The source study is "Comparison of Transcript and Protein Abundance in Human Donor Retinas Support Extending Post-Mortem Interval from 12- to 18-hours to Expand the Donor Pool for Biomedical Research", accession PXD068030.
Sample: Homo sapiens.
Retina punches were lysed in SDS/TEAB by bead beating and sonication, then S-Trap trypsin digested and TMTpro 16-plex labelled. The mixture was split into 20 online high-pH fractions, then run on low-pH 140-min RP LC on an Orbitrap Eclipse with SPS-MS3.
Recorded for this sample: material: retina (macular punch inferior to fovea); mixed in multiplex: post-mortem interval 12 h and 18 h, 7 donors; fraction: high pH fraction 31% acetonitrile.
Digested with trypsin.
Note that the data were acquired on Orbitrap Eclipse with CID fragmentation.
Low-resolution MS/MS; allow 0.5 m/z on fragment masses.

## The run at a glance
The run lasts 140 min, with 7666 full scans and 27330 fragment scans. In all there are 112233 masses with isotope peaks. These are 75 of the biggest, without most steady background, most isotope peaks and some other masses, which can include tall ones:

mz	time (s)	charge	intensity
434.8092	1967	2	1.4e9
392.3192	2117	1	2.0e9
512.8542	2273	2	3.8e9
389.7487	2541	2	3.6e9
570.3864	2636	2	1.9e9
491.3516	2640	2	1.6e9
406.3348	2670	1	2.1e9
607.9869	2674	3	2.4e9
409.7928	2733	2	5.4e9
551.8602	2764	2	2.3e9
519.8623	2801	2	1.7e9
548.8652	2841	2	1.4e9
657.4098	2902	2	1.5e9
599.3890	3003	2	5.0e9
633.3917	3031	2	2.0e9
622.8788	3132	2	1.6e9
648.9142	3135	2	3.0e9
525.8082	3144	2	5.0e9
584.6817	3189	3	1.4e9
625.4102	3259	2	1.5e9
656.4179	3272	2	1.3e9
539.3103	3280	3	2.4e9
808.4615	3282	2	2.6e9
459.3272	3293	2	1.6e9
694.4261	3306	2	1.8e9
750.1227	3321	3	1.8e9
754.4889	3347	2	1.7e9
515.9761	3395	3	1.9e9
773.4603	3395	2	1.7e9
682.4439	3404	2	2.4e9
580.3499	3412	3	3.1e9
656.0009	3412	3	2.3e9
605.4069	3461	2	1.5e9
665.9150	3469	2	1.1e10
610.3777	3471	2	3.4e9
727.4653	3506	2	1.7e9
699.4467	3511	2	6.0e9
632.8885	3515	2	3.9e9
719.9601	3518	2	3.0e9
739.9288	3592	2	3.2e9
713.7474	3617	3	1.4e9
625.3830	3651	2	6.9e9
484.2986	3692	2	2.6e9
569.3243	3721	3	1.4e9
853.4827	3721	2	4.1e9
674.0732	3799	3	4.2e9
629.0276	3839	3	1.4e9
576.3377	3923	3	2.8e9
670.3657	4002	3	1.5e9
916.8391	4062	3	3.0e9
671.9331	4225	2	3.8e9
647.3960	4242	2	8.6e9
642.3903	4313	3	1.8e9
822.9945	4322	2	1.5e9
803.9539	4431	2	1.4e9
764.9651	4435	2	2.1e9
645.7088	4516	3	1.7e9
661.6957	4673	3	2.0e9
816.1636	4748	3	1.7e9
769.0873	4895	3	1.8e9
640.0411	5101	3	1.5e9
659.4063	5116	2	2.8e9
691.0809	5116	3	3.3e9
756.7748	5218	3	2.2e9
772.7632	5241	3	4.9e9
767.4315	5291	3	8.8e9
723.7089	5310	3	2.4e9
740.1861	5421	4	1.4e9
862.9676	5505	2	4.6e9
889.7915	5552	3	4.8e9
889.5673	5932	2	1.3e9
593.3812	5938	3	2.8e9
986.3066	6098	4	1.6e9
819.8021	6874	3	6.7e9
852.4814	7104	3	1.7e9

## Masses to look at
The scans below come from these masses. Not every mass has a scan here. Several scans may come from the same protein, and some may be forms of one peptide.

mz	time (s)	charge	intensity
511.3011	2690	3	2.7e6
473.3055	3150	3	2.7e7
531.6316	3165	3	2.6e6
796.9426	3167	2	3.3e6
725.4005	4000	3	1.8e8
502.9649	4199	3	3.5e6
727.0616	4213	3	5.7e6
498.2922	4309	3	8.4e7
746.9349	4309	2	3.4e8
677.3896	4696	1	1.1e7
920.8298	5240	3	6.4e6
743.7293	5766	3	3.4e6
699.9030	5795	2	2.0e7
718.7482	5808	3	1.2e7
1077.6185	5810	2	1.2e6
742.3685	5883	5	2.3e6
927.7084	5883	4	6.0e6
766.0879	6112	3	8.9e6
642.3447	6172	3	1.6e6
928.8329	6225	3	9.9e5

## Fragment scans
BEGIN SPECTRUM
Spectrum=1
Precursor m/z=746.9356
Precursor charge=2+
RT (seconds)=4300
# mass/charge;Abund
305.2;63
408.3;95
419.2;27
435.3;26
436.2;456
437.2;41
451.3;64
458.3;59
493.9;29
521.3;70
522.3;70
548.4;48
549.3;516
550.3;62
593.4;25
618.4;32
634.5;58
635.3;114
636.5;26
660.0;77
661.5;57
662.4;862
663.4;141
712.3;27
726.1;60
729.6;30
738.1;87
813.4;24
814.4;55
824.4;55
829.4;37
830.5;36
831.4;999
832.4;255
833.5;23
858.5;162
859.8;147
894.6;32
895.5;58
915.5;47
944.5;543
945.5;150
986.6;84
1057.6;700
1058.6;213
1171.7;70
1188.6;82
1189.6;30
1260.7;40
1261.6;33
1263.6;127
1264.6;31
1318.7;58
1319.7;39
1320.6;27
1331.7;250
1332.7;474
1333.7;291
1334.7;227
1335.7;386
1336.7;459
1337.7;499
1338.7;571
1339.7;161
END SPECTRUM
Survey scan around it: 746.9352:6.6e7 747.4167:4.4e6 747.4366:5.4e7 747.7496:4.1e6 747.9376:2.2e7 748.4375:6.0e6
Best match: [TMTpro]-MILPVGAANFR (0.99)
Protein: Alpha-enolase (ENO1, P06733)
Ion assignments:
831.4 y8
662.4 b3
1057.6 y10
944.5 y9
549.3 b2
436.2 y3 or b1
832.4 y8 M+1
1058.6 y10 M+1
858.5 b5
945.5 y9 M+1
663.4 b3 M+1
635.3 y6
408.3 a1
738.1 precursor-H2O 2+
986.6 b7
1171.7 b9
521.3 a2
305.2 y2-NH3
550.3 b2 M+1
1318.7 b10
634.5 a3
814.4 y8-NH3
915.5 b6
1319.7 b10 M+1
618.4 y6-NH3
419.2 y3-NH3
636.5 y6 M+1

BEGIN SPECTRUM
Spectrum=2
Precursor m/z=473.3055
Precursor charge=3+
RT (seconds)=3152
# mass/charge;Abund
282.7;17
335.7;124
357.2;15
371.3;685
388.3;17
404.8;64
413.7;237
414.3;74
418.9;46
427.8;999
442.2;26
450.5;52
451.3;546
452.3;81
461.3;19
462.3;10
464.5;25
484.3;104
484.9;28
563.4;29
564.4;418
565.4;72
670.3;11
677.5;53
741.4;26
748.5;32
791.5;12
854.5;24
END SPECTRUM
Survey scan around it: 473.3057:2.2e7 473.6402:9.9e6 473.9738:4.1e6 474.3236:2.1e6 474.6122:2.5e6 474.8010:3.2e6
Best match: [TMTpro]-HLDALLK[TMTpro] (0.99)
Protein: Cohesin subunit SA-1 (STAG1, Q8WVM7)
Ion assignments:
427.8 b5 2+
371.3 b4 2+
451.3 y1
564.4 y2
335.7 b3 2+
484.3 b6 2+
452.3 y1 M+1
414.3 a1
565.4 y2 M+1
677.5 y3
418.9 b5-H2O 2+
748.5 y4
741.4 b4
442.2 b1
854.5 b5

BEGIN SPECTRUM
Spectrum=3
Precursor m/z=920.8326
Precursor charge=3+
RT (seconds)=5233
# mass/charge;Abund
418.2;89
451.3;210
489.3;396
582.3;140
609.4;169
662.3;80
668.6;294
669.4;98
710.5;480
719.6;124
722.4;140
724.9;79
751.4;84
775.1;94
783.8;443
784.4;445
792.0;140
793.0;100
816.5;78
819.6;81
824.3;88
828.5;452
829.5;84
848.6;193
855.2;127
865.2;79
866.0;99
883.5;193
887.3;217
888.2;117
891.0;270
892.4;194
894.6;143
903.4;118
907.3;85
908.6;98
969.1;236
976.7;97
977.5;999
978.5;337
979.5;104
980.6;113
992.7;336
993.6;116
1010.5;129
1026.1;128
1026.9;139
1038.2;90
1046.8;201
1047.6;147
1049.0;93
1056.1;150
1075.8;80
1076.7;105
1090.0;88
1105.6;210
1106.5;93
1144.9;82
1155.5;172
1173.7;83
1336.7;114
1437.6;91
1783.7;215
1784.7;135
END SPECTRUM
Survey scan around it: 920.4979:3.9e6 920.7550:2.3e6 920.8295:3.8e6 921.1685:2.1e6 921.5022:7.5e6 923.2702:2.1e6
Best match: [TMTpro]-LLDGIQDNYTFAQPGIQMK[TMTpro] (0.99)
Protein: TBC1 domain family member 22A (TBC1D22A, Q8WUA7)
Ion assignments:
977.5 y6
710.5 y3
828.5 b12 2+
783.8 b11-H2O 2+
489.3 y6 2+
978.5 y6 M+1
1783.7 b13
1105.6 y7
451.3 y1
892.4 b13 2+
883.5 b13-H2O 2+
1155.5 b18 2+ or b8-H2O
582.3 y2
1784.7 b13 M+1
1026.1 b16 2+
719.6 b10 2+
1336.7 b9
1106.5 y7 M+1
1049.0 y16-H2O 2+
1437.6 b10
418.2 b1
1090.0 b17 2+
1173.7 b8
819.6 b12-H2O 2+
662.3 y9 2+
816.5 b5

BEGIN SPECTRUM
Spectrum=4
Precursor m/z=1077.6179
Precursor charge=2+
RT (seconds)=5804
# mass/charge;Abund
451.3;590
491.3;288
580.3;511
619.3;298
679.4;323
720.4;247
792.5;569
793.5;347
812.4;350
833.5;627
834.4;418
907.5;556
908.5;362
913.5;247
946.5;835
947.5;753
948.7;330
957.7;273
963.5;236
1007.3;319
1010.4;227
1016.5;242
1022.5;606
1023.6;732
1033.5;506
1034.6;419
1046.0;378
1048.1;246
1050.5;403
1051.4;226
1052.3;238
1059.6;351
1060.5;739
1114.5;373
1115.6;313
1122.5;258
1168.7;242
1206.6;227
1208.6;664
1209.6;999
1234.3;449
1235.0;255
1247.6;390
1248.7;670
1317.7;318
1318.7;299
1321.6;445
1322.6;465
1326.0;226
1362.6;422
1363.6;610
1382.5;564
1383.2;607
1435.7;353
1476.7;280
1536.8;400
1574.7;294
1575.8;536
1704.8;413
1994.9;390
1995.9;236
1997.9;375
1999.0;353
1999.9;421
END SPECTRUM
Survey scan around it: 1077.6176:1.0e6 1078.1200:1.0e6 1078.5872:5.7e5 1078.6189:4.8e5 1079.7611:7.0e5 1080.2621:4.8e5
Best match: [TMTpro]-WQTLLSVDDLVEK[TMTpro] (0.99)
Protein: N-acetylglucosamine-6-sulfatase (GNS, P15586)
Ion assignments:
946.5 b5
1208.6 y8
833.5 b4
1022.5 y6
451.3 y1
792.5 y4
907.5 y5
580.3 y2
1033.5 b6
1321.6 y9
1362.6 b9
1034.6 b6 M+1
834.4 b4 M+1
1247.6 b8
908.5 y5 M+1
793.5 y4 M+1
679.4 y3
619.3 b2
1574.7 b11
491.3 b1
720.4 b3
1016.5 b6-NH3

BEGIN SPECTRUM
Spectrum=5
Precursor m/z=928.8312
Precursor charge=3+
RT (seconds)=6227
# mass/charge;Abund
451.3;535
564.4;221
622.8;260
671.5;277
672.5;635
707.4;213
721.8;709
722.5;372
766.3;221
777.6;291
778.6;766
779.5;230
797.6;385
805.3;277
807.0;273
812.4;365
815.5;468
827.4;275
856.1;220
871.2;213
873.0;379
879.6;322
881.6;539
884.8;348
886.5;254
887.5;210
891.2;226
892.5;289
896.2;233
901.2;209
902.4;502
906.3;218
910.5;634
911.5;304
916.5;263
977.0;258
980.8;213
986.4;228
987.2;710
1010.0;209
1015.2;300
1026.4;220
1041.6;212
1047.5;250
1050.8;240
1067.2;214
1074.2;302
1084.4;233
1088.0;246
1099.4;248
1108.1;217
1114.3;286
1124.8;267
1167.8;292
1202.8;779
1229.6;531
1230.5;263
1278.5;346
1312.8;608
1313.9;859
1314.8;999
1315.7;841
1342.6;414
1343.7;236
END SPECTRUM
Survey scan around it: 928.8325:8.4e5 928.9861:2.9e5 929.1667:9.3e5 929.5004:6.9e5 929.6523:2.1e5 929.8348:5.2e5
Best match: [TMTpro]-AGYTDK[TMTpro]VVIGMDVAASEFFR (0.70)
Protein: Alpha-enolase (ENO1, P06733), if the peptide is right
Ion assignments:
778.6 b9 2+
987.2 y15 2+
721.8 y13 2+ or b8 2+
451.3 y3-H2O
1229.6 y11
1342.6 y12
873.0 b11 2+
812.4 b5
1015.2 b14 2+
827.4 y7
807.0 b10 2+
1230.5 y11 M+1
622.8 b6 2+
1050.8 b15 2+
1041.6 y9 or b15-H2O 2+

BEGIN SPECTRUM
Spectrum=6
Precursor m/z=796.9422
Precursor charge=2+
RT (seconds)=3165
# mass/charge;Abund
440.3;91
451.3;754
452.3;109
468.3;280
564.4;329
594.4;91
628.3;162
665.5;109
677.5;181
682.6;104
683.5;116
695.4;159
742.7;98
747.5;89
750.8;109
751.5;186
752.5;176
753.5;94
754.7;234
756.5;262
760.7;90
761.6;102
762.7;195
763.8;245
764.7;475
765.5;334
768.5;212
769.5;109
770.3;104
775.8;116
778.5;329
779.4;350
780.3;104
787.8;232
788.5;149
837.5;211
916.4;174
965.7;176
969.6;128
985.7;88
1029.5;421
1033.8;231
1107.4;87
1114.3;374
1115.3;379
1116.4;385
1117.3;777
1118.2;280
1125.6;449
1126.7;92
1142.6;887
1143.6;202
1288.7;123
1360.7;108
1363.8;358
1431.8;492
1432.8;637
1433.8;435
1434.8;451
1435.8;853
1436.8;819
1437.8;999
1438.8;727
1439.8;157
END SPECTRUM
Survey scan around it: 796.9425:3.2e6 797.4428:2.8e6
Best match: [TMTpro]-YC[Carbamidomethyl]QC[Carbamidomethyl]LLK[TMTpro] (0.99)
Protein: Aryl-hydrocarbon-interacting protein-like 1 (AIPL1, Q9NZN9)
Ion assignments:
1142.6 b6
451.3 y1
1125.6 y6
1029.5 b5
564.4 y2
468.3 b1
756.5 b3
837.5 y4
1143.6 b6 M+1
677.5 y3
965.7 y5
916.4 b4
628.3 b2
452.3 y1 M+1
1126.7 y6 M+1
440.3 a1

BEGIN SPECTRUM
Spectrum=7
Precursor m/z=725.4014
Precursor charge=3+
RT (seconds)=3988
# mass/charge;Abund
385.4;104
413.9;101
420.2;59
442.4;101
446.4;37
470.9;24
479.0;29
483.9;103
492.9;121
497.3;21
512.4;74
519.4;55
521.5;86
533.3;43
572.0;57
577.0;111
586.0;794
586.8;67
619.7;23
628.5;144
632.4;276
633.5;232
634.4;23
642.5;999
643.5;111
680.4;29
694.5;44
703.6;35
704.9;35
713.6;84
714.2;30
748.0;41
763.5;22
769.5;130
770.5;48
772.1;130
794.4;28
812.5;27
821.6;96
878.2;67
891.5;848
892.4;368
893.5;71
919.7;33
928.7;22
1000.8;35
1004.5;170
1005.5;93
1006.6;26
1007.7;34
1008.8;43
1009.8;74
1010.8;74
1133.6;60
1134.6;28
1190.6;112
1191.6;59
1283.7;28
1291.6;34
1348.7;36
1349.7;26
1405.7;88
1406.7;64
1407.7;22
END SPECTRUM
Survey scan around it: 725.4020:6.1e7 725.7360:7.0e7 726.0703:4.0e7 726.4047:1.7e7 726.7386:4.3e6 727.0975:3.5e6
Best match: [TMTpro]-TILHGGTGELPNFITGSR (0.99)
Protein: Aryl-hydrocarbon-interacting protein-like 1 (AIPL1, Q9NZN9)
Ion assignments:
642.5 b10 2+
891.5 y8
586.0 b9 2+
892.4 y8 M+1
632.4 b3
1004.5 y9
772.1 y15 2+
769.5 b4
492.9 b7 2+
1190.6 y11
577.0 b9-H2O 2+
385.4 b4 2+
483.9 b7-H2O 2+
413.9 b5 2+
442.4 b6 2+
821.6 b13 2+
1005.5 y9 M+1
1405.7 y14
521.5 b8 2+
878.2 b14 2+
1406.7 y14 M+1
1133.6 y10
420.2 y4
1191.6 y11 M+1
519.4 b2
770.5 b4 M+1
533.3 y5
748.0 b12 2+
446.4 y8 2+
1348.7 y13
703.6 y14 2+
1000.8 b17 2+
1291.6 y12
680.4 y6
1283.7 b10
1134.6 y10 M+1
794.4 y7
1349.7 y13 M+1
928.7 b15 2+

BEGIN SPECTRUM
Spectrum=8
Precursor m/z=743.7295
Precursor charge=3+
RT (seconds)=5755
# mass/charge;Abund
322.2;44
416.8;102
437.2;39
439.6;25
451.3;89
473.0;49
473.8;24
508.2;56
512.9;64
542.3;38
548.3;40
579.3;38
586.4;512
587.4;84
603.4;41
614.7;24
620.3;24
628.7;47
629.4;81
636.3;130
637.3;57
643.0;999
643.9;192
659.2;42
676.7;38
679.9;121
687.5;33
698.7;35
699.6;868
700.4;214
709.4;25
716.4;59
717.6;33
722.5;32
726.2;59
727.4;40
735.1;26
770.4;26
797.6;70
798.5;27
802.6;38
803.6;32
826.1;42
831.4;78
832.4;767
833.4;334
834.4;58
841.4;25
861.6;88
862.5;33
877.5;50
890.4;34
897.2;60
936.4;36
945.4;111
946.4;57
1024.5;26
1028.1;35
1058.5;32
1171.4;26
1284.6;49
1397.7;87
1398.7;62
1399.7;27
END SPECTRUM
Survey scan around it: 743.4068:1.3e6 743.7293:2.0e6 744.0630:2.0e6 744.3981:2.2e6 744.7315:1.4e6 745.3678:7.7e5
Best match: [TMTpro]-LAMQEFM[Oxidation]ILPVGAAN[Deamidated]FR (0.98)
Protein: Alpha-enolase (ENO1, P06733)
Ion assignments:
643.0 b8 2+
699.6 b9 2+
832.4 y8
586.4 b7 2+
833.4 y8 M+1
636.3 y6
945.4 y9
416.8 y8 2+
861.6 b13 2+
1397.7 b9
1398.7 b9 M+1
946.4 y9 M+1
637.3 y6 M+1
508.2 y4
877.5 b5
1284.6 b8
322.2 y2
826.1 b12 2+
437.2 y3
579.3 y5
1028.1 b16 2+
1058.5 y10
1024.5 b6
1171.4 b7
620.3 b3

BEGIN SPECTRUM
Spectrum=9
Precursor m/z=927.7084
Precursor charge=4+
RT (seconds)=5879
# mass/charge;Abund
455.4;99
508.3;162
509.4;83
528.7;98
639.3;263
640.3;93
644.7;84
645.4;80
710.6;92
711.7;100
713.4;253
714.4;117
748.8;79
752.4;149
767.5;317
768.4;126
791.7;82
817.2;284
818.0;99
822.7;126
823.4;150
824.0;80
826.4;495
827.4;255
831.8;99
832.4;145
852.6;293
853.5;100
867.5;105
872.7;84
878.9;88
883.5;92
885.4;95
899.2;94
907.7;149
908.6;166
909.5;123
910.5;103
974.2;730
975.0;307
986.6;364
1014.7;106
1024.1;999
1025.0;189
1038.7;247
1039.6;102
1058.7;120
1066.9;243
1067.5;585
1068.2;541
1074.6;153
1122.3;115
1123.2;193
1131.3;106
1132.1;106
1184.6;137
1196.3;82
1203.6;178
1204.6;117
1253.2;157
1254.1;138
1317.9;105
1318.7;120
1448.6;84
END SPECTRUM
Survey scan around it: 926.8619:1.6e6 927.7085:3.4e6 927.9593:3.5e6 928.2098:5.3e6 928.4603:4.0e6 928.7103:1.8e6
Best match: [TMTpro]-GFGFITFEDEQSVDQAVNMHFHDIMGK[TMTpro] (0.99)
Protein: DAZ-associated protein 1 (DAZAP1, Q96EP5)
Ion assignments:
974.2 y14 2+
826.4 b5
986.6 b23 3+ or y6-H2O
767.5 y10 2+
852.6 y12 2+
639.3 y3
827.4 b5 M+1
713.4 b4
1038.7 b16 2+
1203.6 b8
508.3 y2
1253.2 y19 2+
1074.6 b7
752.4 y4
1318.7 b9
1204.6 b8 M+1
714.4 b4 M+1
1131.3 y17 2+
1317.9 y20 2+
867.5 y5
640.3 y3 M+1
710.6 y9 2+

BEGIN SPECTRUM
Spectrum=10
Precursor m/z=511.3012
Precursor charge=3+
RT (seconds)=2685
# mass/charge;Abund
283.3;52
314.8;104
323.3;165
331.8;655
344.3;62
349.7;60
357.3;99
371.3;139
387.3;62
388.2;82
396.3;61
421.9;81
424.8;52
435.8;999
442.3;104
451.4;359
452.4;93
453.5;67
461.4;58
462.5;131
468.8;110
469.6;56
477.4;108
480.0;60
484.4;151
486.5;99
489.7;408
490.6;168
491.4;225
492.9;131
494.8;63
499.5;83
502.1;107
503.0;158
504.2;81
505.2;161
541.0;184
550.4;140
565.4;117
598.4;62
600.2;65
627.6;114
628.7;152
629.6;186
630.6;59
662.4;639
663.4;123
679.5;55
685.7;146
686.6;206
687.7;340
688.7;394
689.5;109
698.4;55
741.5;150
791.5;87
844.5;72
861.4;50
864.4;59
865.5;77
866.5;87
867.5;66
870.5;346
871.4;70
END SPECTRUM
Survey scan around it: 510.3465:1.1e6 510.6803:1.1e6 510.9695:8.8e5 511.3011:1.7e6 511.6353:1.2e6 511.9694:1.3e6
Best match: [TMTpro]-HWLEPNK[TMTpro] (0.99)
Protein: FERM domain-containing protein 3 (FRMD3, A2A2Y4)
Ion assignments:
435.8 b4 2+
331.8 y3 2+
662.4 y3
451.4 y1
870.5 b4
484.4 b5 2+
741.5 b3
371.3 b3 2+
663.4 y3 M+1
565.4 y2
314.8 b2 2+
442.3 b1
452.4 y1 M+1
791.5 y4
871.4 b4 M+1
387.3 y4-H2O 2+
396.3 y4 2+
283.3 y2 2+

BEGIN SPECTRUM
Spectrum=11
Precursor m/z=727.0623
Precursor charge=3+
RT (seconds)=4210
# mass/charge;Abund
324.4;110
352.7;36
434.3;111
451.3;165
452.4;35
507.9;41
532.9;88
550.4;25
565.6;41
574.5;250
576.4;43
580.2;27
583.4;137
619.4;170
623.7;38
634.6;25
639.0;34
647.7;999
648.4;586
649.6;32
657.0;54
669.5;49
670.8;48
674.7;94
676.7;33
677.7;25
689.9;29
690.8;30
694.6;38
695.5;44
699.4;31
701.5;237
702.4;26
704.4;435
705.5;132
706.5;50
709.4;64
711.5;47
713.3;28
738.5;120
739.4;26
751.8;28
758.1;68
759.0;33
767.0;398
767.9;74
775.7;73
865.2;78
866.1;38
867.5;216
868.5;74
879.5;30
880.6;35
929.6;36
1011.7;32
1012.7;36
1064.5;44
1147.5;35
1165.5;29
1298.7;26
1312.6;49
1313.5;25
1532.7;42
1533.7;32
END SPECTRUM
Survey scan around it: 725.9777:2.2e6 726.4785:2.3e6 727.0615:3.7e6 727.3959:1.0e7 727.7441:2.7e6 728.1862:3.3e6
Best match: [TMTpro]-MGSADLNATFYGPVK[TMTpro] (0.99)
Protein: Cullin-3 (CUL3, Q13618)
Ion assignments:
647.7 y3
704.4 y4
767.0 b12 2+
574.5 b9-H2O 2+
867.5 y5
451.3 y1
583.4 b9 2+
705.5 y4 M+1
738.5 b11 2+
434.3 y1-NH3 or y5 2+
324.4 y3 2+
532.9 b8 2+
865.2 b14 2+
868.5 y5 M+1
657.0 b10 2+
1312.6 b10
1064.5 b8
1532.7 b12
507.9 y6 2+
352.7 y4 2+
452.4 y1 M+1
1533.7 b12 M+1
879.5 b6
1165.5 b9
580.2 b3
550.4 y2
1313.5 b10 M+1

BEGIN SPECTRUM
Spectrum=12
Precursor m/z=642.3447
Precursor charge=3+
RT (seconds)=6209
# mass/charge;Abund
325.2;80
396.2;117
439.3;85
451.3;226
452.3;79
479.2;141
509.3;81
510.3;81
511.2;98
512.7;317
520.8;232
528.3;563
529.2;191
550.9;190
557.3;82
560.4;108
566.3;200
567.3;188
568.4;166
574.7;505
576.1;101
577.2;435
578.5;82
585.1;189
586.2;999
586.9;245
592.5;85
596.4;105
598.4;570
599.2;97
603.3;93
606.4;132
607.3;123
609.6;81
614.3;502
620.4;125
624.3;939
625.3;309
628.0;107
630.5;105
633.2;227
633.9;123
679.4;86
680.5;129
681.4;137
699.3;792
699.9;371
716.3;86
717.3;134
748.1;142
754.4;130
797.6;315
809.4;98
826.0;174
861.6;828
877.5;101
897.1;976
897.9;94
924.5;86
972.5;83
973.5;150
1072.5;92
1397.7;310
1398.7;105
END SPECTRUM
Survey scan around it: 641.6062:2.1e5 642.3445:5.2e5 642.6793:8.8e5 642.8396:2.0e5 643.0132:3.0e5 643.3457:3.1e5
Against scan 8, the neutral mass is about 304.15 Da lighter. The peaks in common include that scan's b3, b5, b7 2+, b9, b9 2+, b12 2+ and b13 2+. Moved by the same mass: that scan's y8 to 528.3 (y6 here), y10 to 754.4 (y8 here).
Best match: [TMTpro]-LAMQEFM[Oxidation]ILPVGAAN (0.90)
Protein: Alpha-enolase (ENO1, P06733)
Ion assignments:
586.2 b7 2+
897.1 b14 2+
861.6 b13 2+
699.3 b9 2+
528.3 y6
577.2 b7-H2O 2+
797.6 b11 2+
1397.7 b9
529.2 y6 M+1
826.0 b12 2+
748.1 b10 2+
754.4 y8
620.4 b3
1398.7 b9 M+1
877.5 b5
511.2 y6-NH3
592.5 a3
510.3 y6-H2O

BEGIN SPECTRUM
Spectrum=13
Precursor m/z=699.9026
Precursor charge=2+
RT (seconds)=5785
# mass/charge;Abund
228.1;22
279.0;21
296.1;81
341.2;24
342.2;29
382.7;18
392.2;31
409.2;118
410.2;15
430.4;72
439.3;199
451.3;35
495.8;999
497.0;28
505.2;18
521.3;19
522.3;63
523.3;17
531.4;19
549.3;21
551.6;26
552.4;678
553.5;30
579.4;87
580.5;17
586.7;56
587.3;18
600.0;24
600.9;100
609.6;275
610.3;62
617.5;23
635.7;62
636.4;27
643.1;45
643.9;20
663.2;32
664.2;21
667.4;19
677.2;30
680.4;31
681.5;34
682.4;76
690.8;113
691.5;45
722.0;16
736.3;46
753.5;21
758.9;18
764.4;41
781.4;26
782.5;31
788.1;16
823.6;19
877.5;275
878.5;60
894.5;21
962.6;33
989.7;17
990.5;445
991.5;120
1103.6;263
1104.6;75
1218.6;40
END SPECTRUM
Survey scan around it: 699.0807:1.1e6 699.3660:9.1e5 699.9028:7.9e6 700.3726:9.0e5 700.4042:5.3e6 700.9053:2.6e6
Best match: [TMTpro]-MINTLILNY (0.99)
Protein: Aryl-hydrocarbon-interacting protein-like 1 (AIPL1, Q9NZN9)
Ion assignments:
990.5 b6
877.5 b5
1103.6 b7
991.5 b6 M+1
409.2 y3
690.8 precursor-H2O 2+
296.1 y2
1104.6 b7 M+1
522.3 y4
878.5 b5 M+1
764.4 b4
962.6 a6
663.2 b3
392.2 y3-NH3
549.3 b2
279.0 y2-NH3
521.3 a2
523.3 y4 M+1
410.2 y3 M+1

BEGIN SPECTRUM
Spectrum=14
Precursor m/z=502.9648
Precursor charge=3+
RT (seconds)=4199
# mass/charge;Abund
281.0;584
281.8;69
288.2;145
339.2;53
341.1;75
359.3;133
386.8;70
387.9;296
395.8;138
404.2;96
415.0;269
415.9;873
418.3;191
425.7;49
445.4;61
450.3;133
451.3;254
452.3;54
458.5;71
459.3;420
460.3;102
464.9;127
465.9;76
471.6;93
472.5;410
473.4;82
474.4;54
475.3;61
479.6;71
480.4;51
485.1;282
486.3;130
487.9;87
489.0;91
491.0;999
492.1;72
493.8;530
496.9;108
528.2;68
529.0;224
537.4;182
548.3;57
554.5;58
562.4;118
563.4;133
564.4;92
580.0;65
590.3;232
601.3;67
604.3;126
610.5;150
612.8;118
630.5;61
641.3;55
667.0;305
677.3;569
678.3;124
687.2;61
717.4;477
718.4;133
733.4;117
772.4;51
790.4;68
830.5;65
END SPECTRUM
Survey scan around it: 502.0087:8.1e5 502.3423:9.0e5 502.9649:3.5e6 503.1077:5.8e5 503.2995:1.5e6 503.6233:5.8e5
Best match: [TMTpro]-IDALLSSSQIR (0.99)
Protein: Spermatogenesis-defective protein 39 homolog (VIPAS39, Q9H9C1)
Ion assignments:
415.9 b5 2+
677.3 y6
493.8 b7-H2O 2+
717.4 b4
459.3 b6 2+
667.0 b10 2+
590.3 y5
418.3 b1
610.5 b9 2+
288.2 y2
395.8 y7 2+
450.3 b6-H2O 2+
718.4 b4 M+1
604.3 b3
678.3 y6 M+1
496.9 precursor-H2O 3+
487.9 y9 2+
790.4 y7
601.3 b9-H2O 2+
830.5 b5
339.2 y6 2+

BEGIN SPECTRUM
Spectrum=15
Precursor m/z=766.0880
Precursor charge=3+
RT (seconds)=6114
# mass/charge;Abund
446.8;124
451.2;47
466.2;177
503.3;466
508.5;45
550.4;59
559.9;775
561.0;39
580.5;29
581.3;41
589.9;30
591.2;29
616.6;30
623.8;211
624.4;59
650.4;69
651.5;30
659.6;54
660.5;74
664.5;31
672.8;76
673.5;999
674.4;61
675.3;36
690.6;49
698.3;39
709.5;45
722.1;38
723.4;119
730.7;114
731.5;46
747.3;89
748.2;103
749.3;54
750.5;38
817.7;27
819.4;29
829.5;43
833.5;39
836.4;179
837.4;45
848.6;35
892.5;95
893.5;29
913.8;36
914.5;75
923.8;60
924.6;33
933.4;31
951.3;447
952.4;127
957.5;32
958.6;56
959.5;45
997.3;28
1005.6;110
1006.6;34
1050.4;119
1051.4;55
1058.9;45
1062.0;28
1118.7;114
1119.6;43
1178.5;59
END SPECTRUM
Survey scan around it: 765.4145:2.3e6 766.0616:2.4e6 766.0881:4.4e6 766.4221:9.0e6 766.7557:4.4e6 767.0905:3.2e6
Best match: [TMTpro]-VFVIELLQVDAPSDYQR (0.99)
Protein: Aryl-hydrocarbon-interacting protein-like 1 (AIPL1, Q9NZN9)
Ion assignments:
673.5 b9 2+
559.9 b7 2+
503.3 b6 2+
951.3 y8
623.8 b8 2+
836.4 y7
466.2 y3
952.4 y8 M+1
446.8 b5 2+
1050.4 y9
730.7 b10 2+
1118.7 b7
1005.6 b6
748.2 y6-NH3
892.5 b5
747.3 y6-H2O
650.4 b3
1178.5 y10
1051.4 y9 M+1
749.3 y6-NH3 M+1
837.4 y7 M+1
1119.6 b7 M+1
1006.6 b6 M+1
651.5 b3 M+1
589.9 y10 2+
893.5 b5 M+1

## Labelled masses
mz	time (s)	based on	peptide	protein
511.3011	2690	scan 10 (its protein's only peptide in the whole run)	[TMTpro]-HWLEPNK[TMTpro]	FRMD3 (rests on one peptide)
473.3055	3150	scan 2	[TMTpro]-HLDALLK[TMTpro]	STAG1
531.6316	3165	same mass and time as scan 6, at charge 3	[TMTpro]-YC[Carbamidomethyl]QC[Carbamidomethyl]LLK[TMTpro]	AIPL1
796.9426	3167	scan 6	[TMTpro]-YC[Carbamidomethyl]QC[Carbamidomethyl]LLK[TMTpro]	AIPL1
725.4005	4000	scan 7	[TMTpro]-TILHGGTGELPNFITGSR	AIPL1
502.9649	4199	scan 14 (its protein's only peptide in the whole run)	[TMTpro]-IDALLSSSQIR	VIPAS39 (rests on one peptide)
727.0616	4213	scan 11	[TMTpro]-MGSADLNATFYGPVK[TMTpro]	CUL3
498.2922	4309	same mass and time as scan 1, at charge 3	[TMTpro]-MILPVGAANFR	ENO1
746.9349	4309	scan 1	[TMTpro]-MILPVGAANFR	ENO1
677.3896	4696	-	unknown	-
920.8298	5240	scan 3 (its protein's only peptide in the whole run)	[TMTpro]-LLDGIQDNYTFAQPGIQMK[TMTpro]	TBC1D22A (rests on one peptide)
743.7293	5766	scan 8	[TMTpro]-LAMQEFM[Oxidation]ILPVGAAN[Deamidated]FR	ENO1
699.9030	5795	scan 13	[TMTpro]-MINTLILNY	AIPL1
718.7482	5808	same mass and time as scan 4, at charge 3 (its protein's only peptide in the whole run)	[TMTpro]-WQTLLSVDDLVEK[TMTpro]	GNS (rests on one peptide)
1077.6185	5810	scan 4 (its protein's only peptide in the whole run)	[TMTpro]-WQTLLSVDDLVEK[TMTpro]	GNS (rests on one peptide)
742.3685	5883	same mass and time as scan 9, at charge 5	[TMTpro]-GFGFITFEDEQSVDQAVNMHFHDIMGK[TMTpro]	DAZAP1
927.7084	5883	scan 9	[TMTpro]-GFGFITFEDEQSVDQAVNMHFHDIMGK[TMTpro]	DAZAP1
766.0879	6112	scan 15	[TMTpro]-VFVIELLQVDAPSDYQR	AIPL1
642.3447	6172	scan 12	[TMTpro]-LAMQEFM[Oxidation]ILPVGAAN	ENO1
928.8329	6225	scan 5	[TMTpro]-AGYTDK[TMTpro]VVIGMDVAASEFFR (uncertain)	ENO1, if the peptide is right

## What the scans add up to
- Scans 1, 8 and 12: 3 peptides of Alpha-enolase (ENO1, P06733). These scans cover residues 163-179 of its 434 residues. Scan 5 may belong here too.
- Scans 6, 7, 13 and 15: 4 peptides of Aryl-hydrocarbon-interacting protein-like 1 (AIPL1, Q9NZN9). These scans cover residues 15-32, 148-164 and 228-242 of its 384 residues.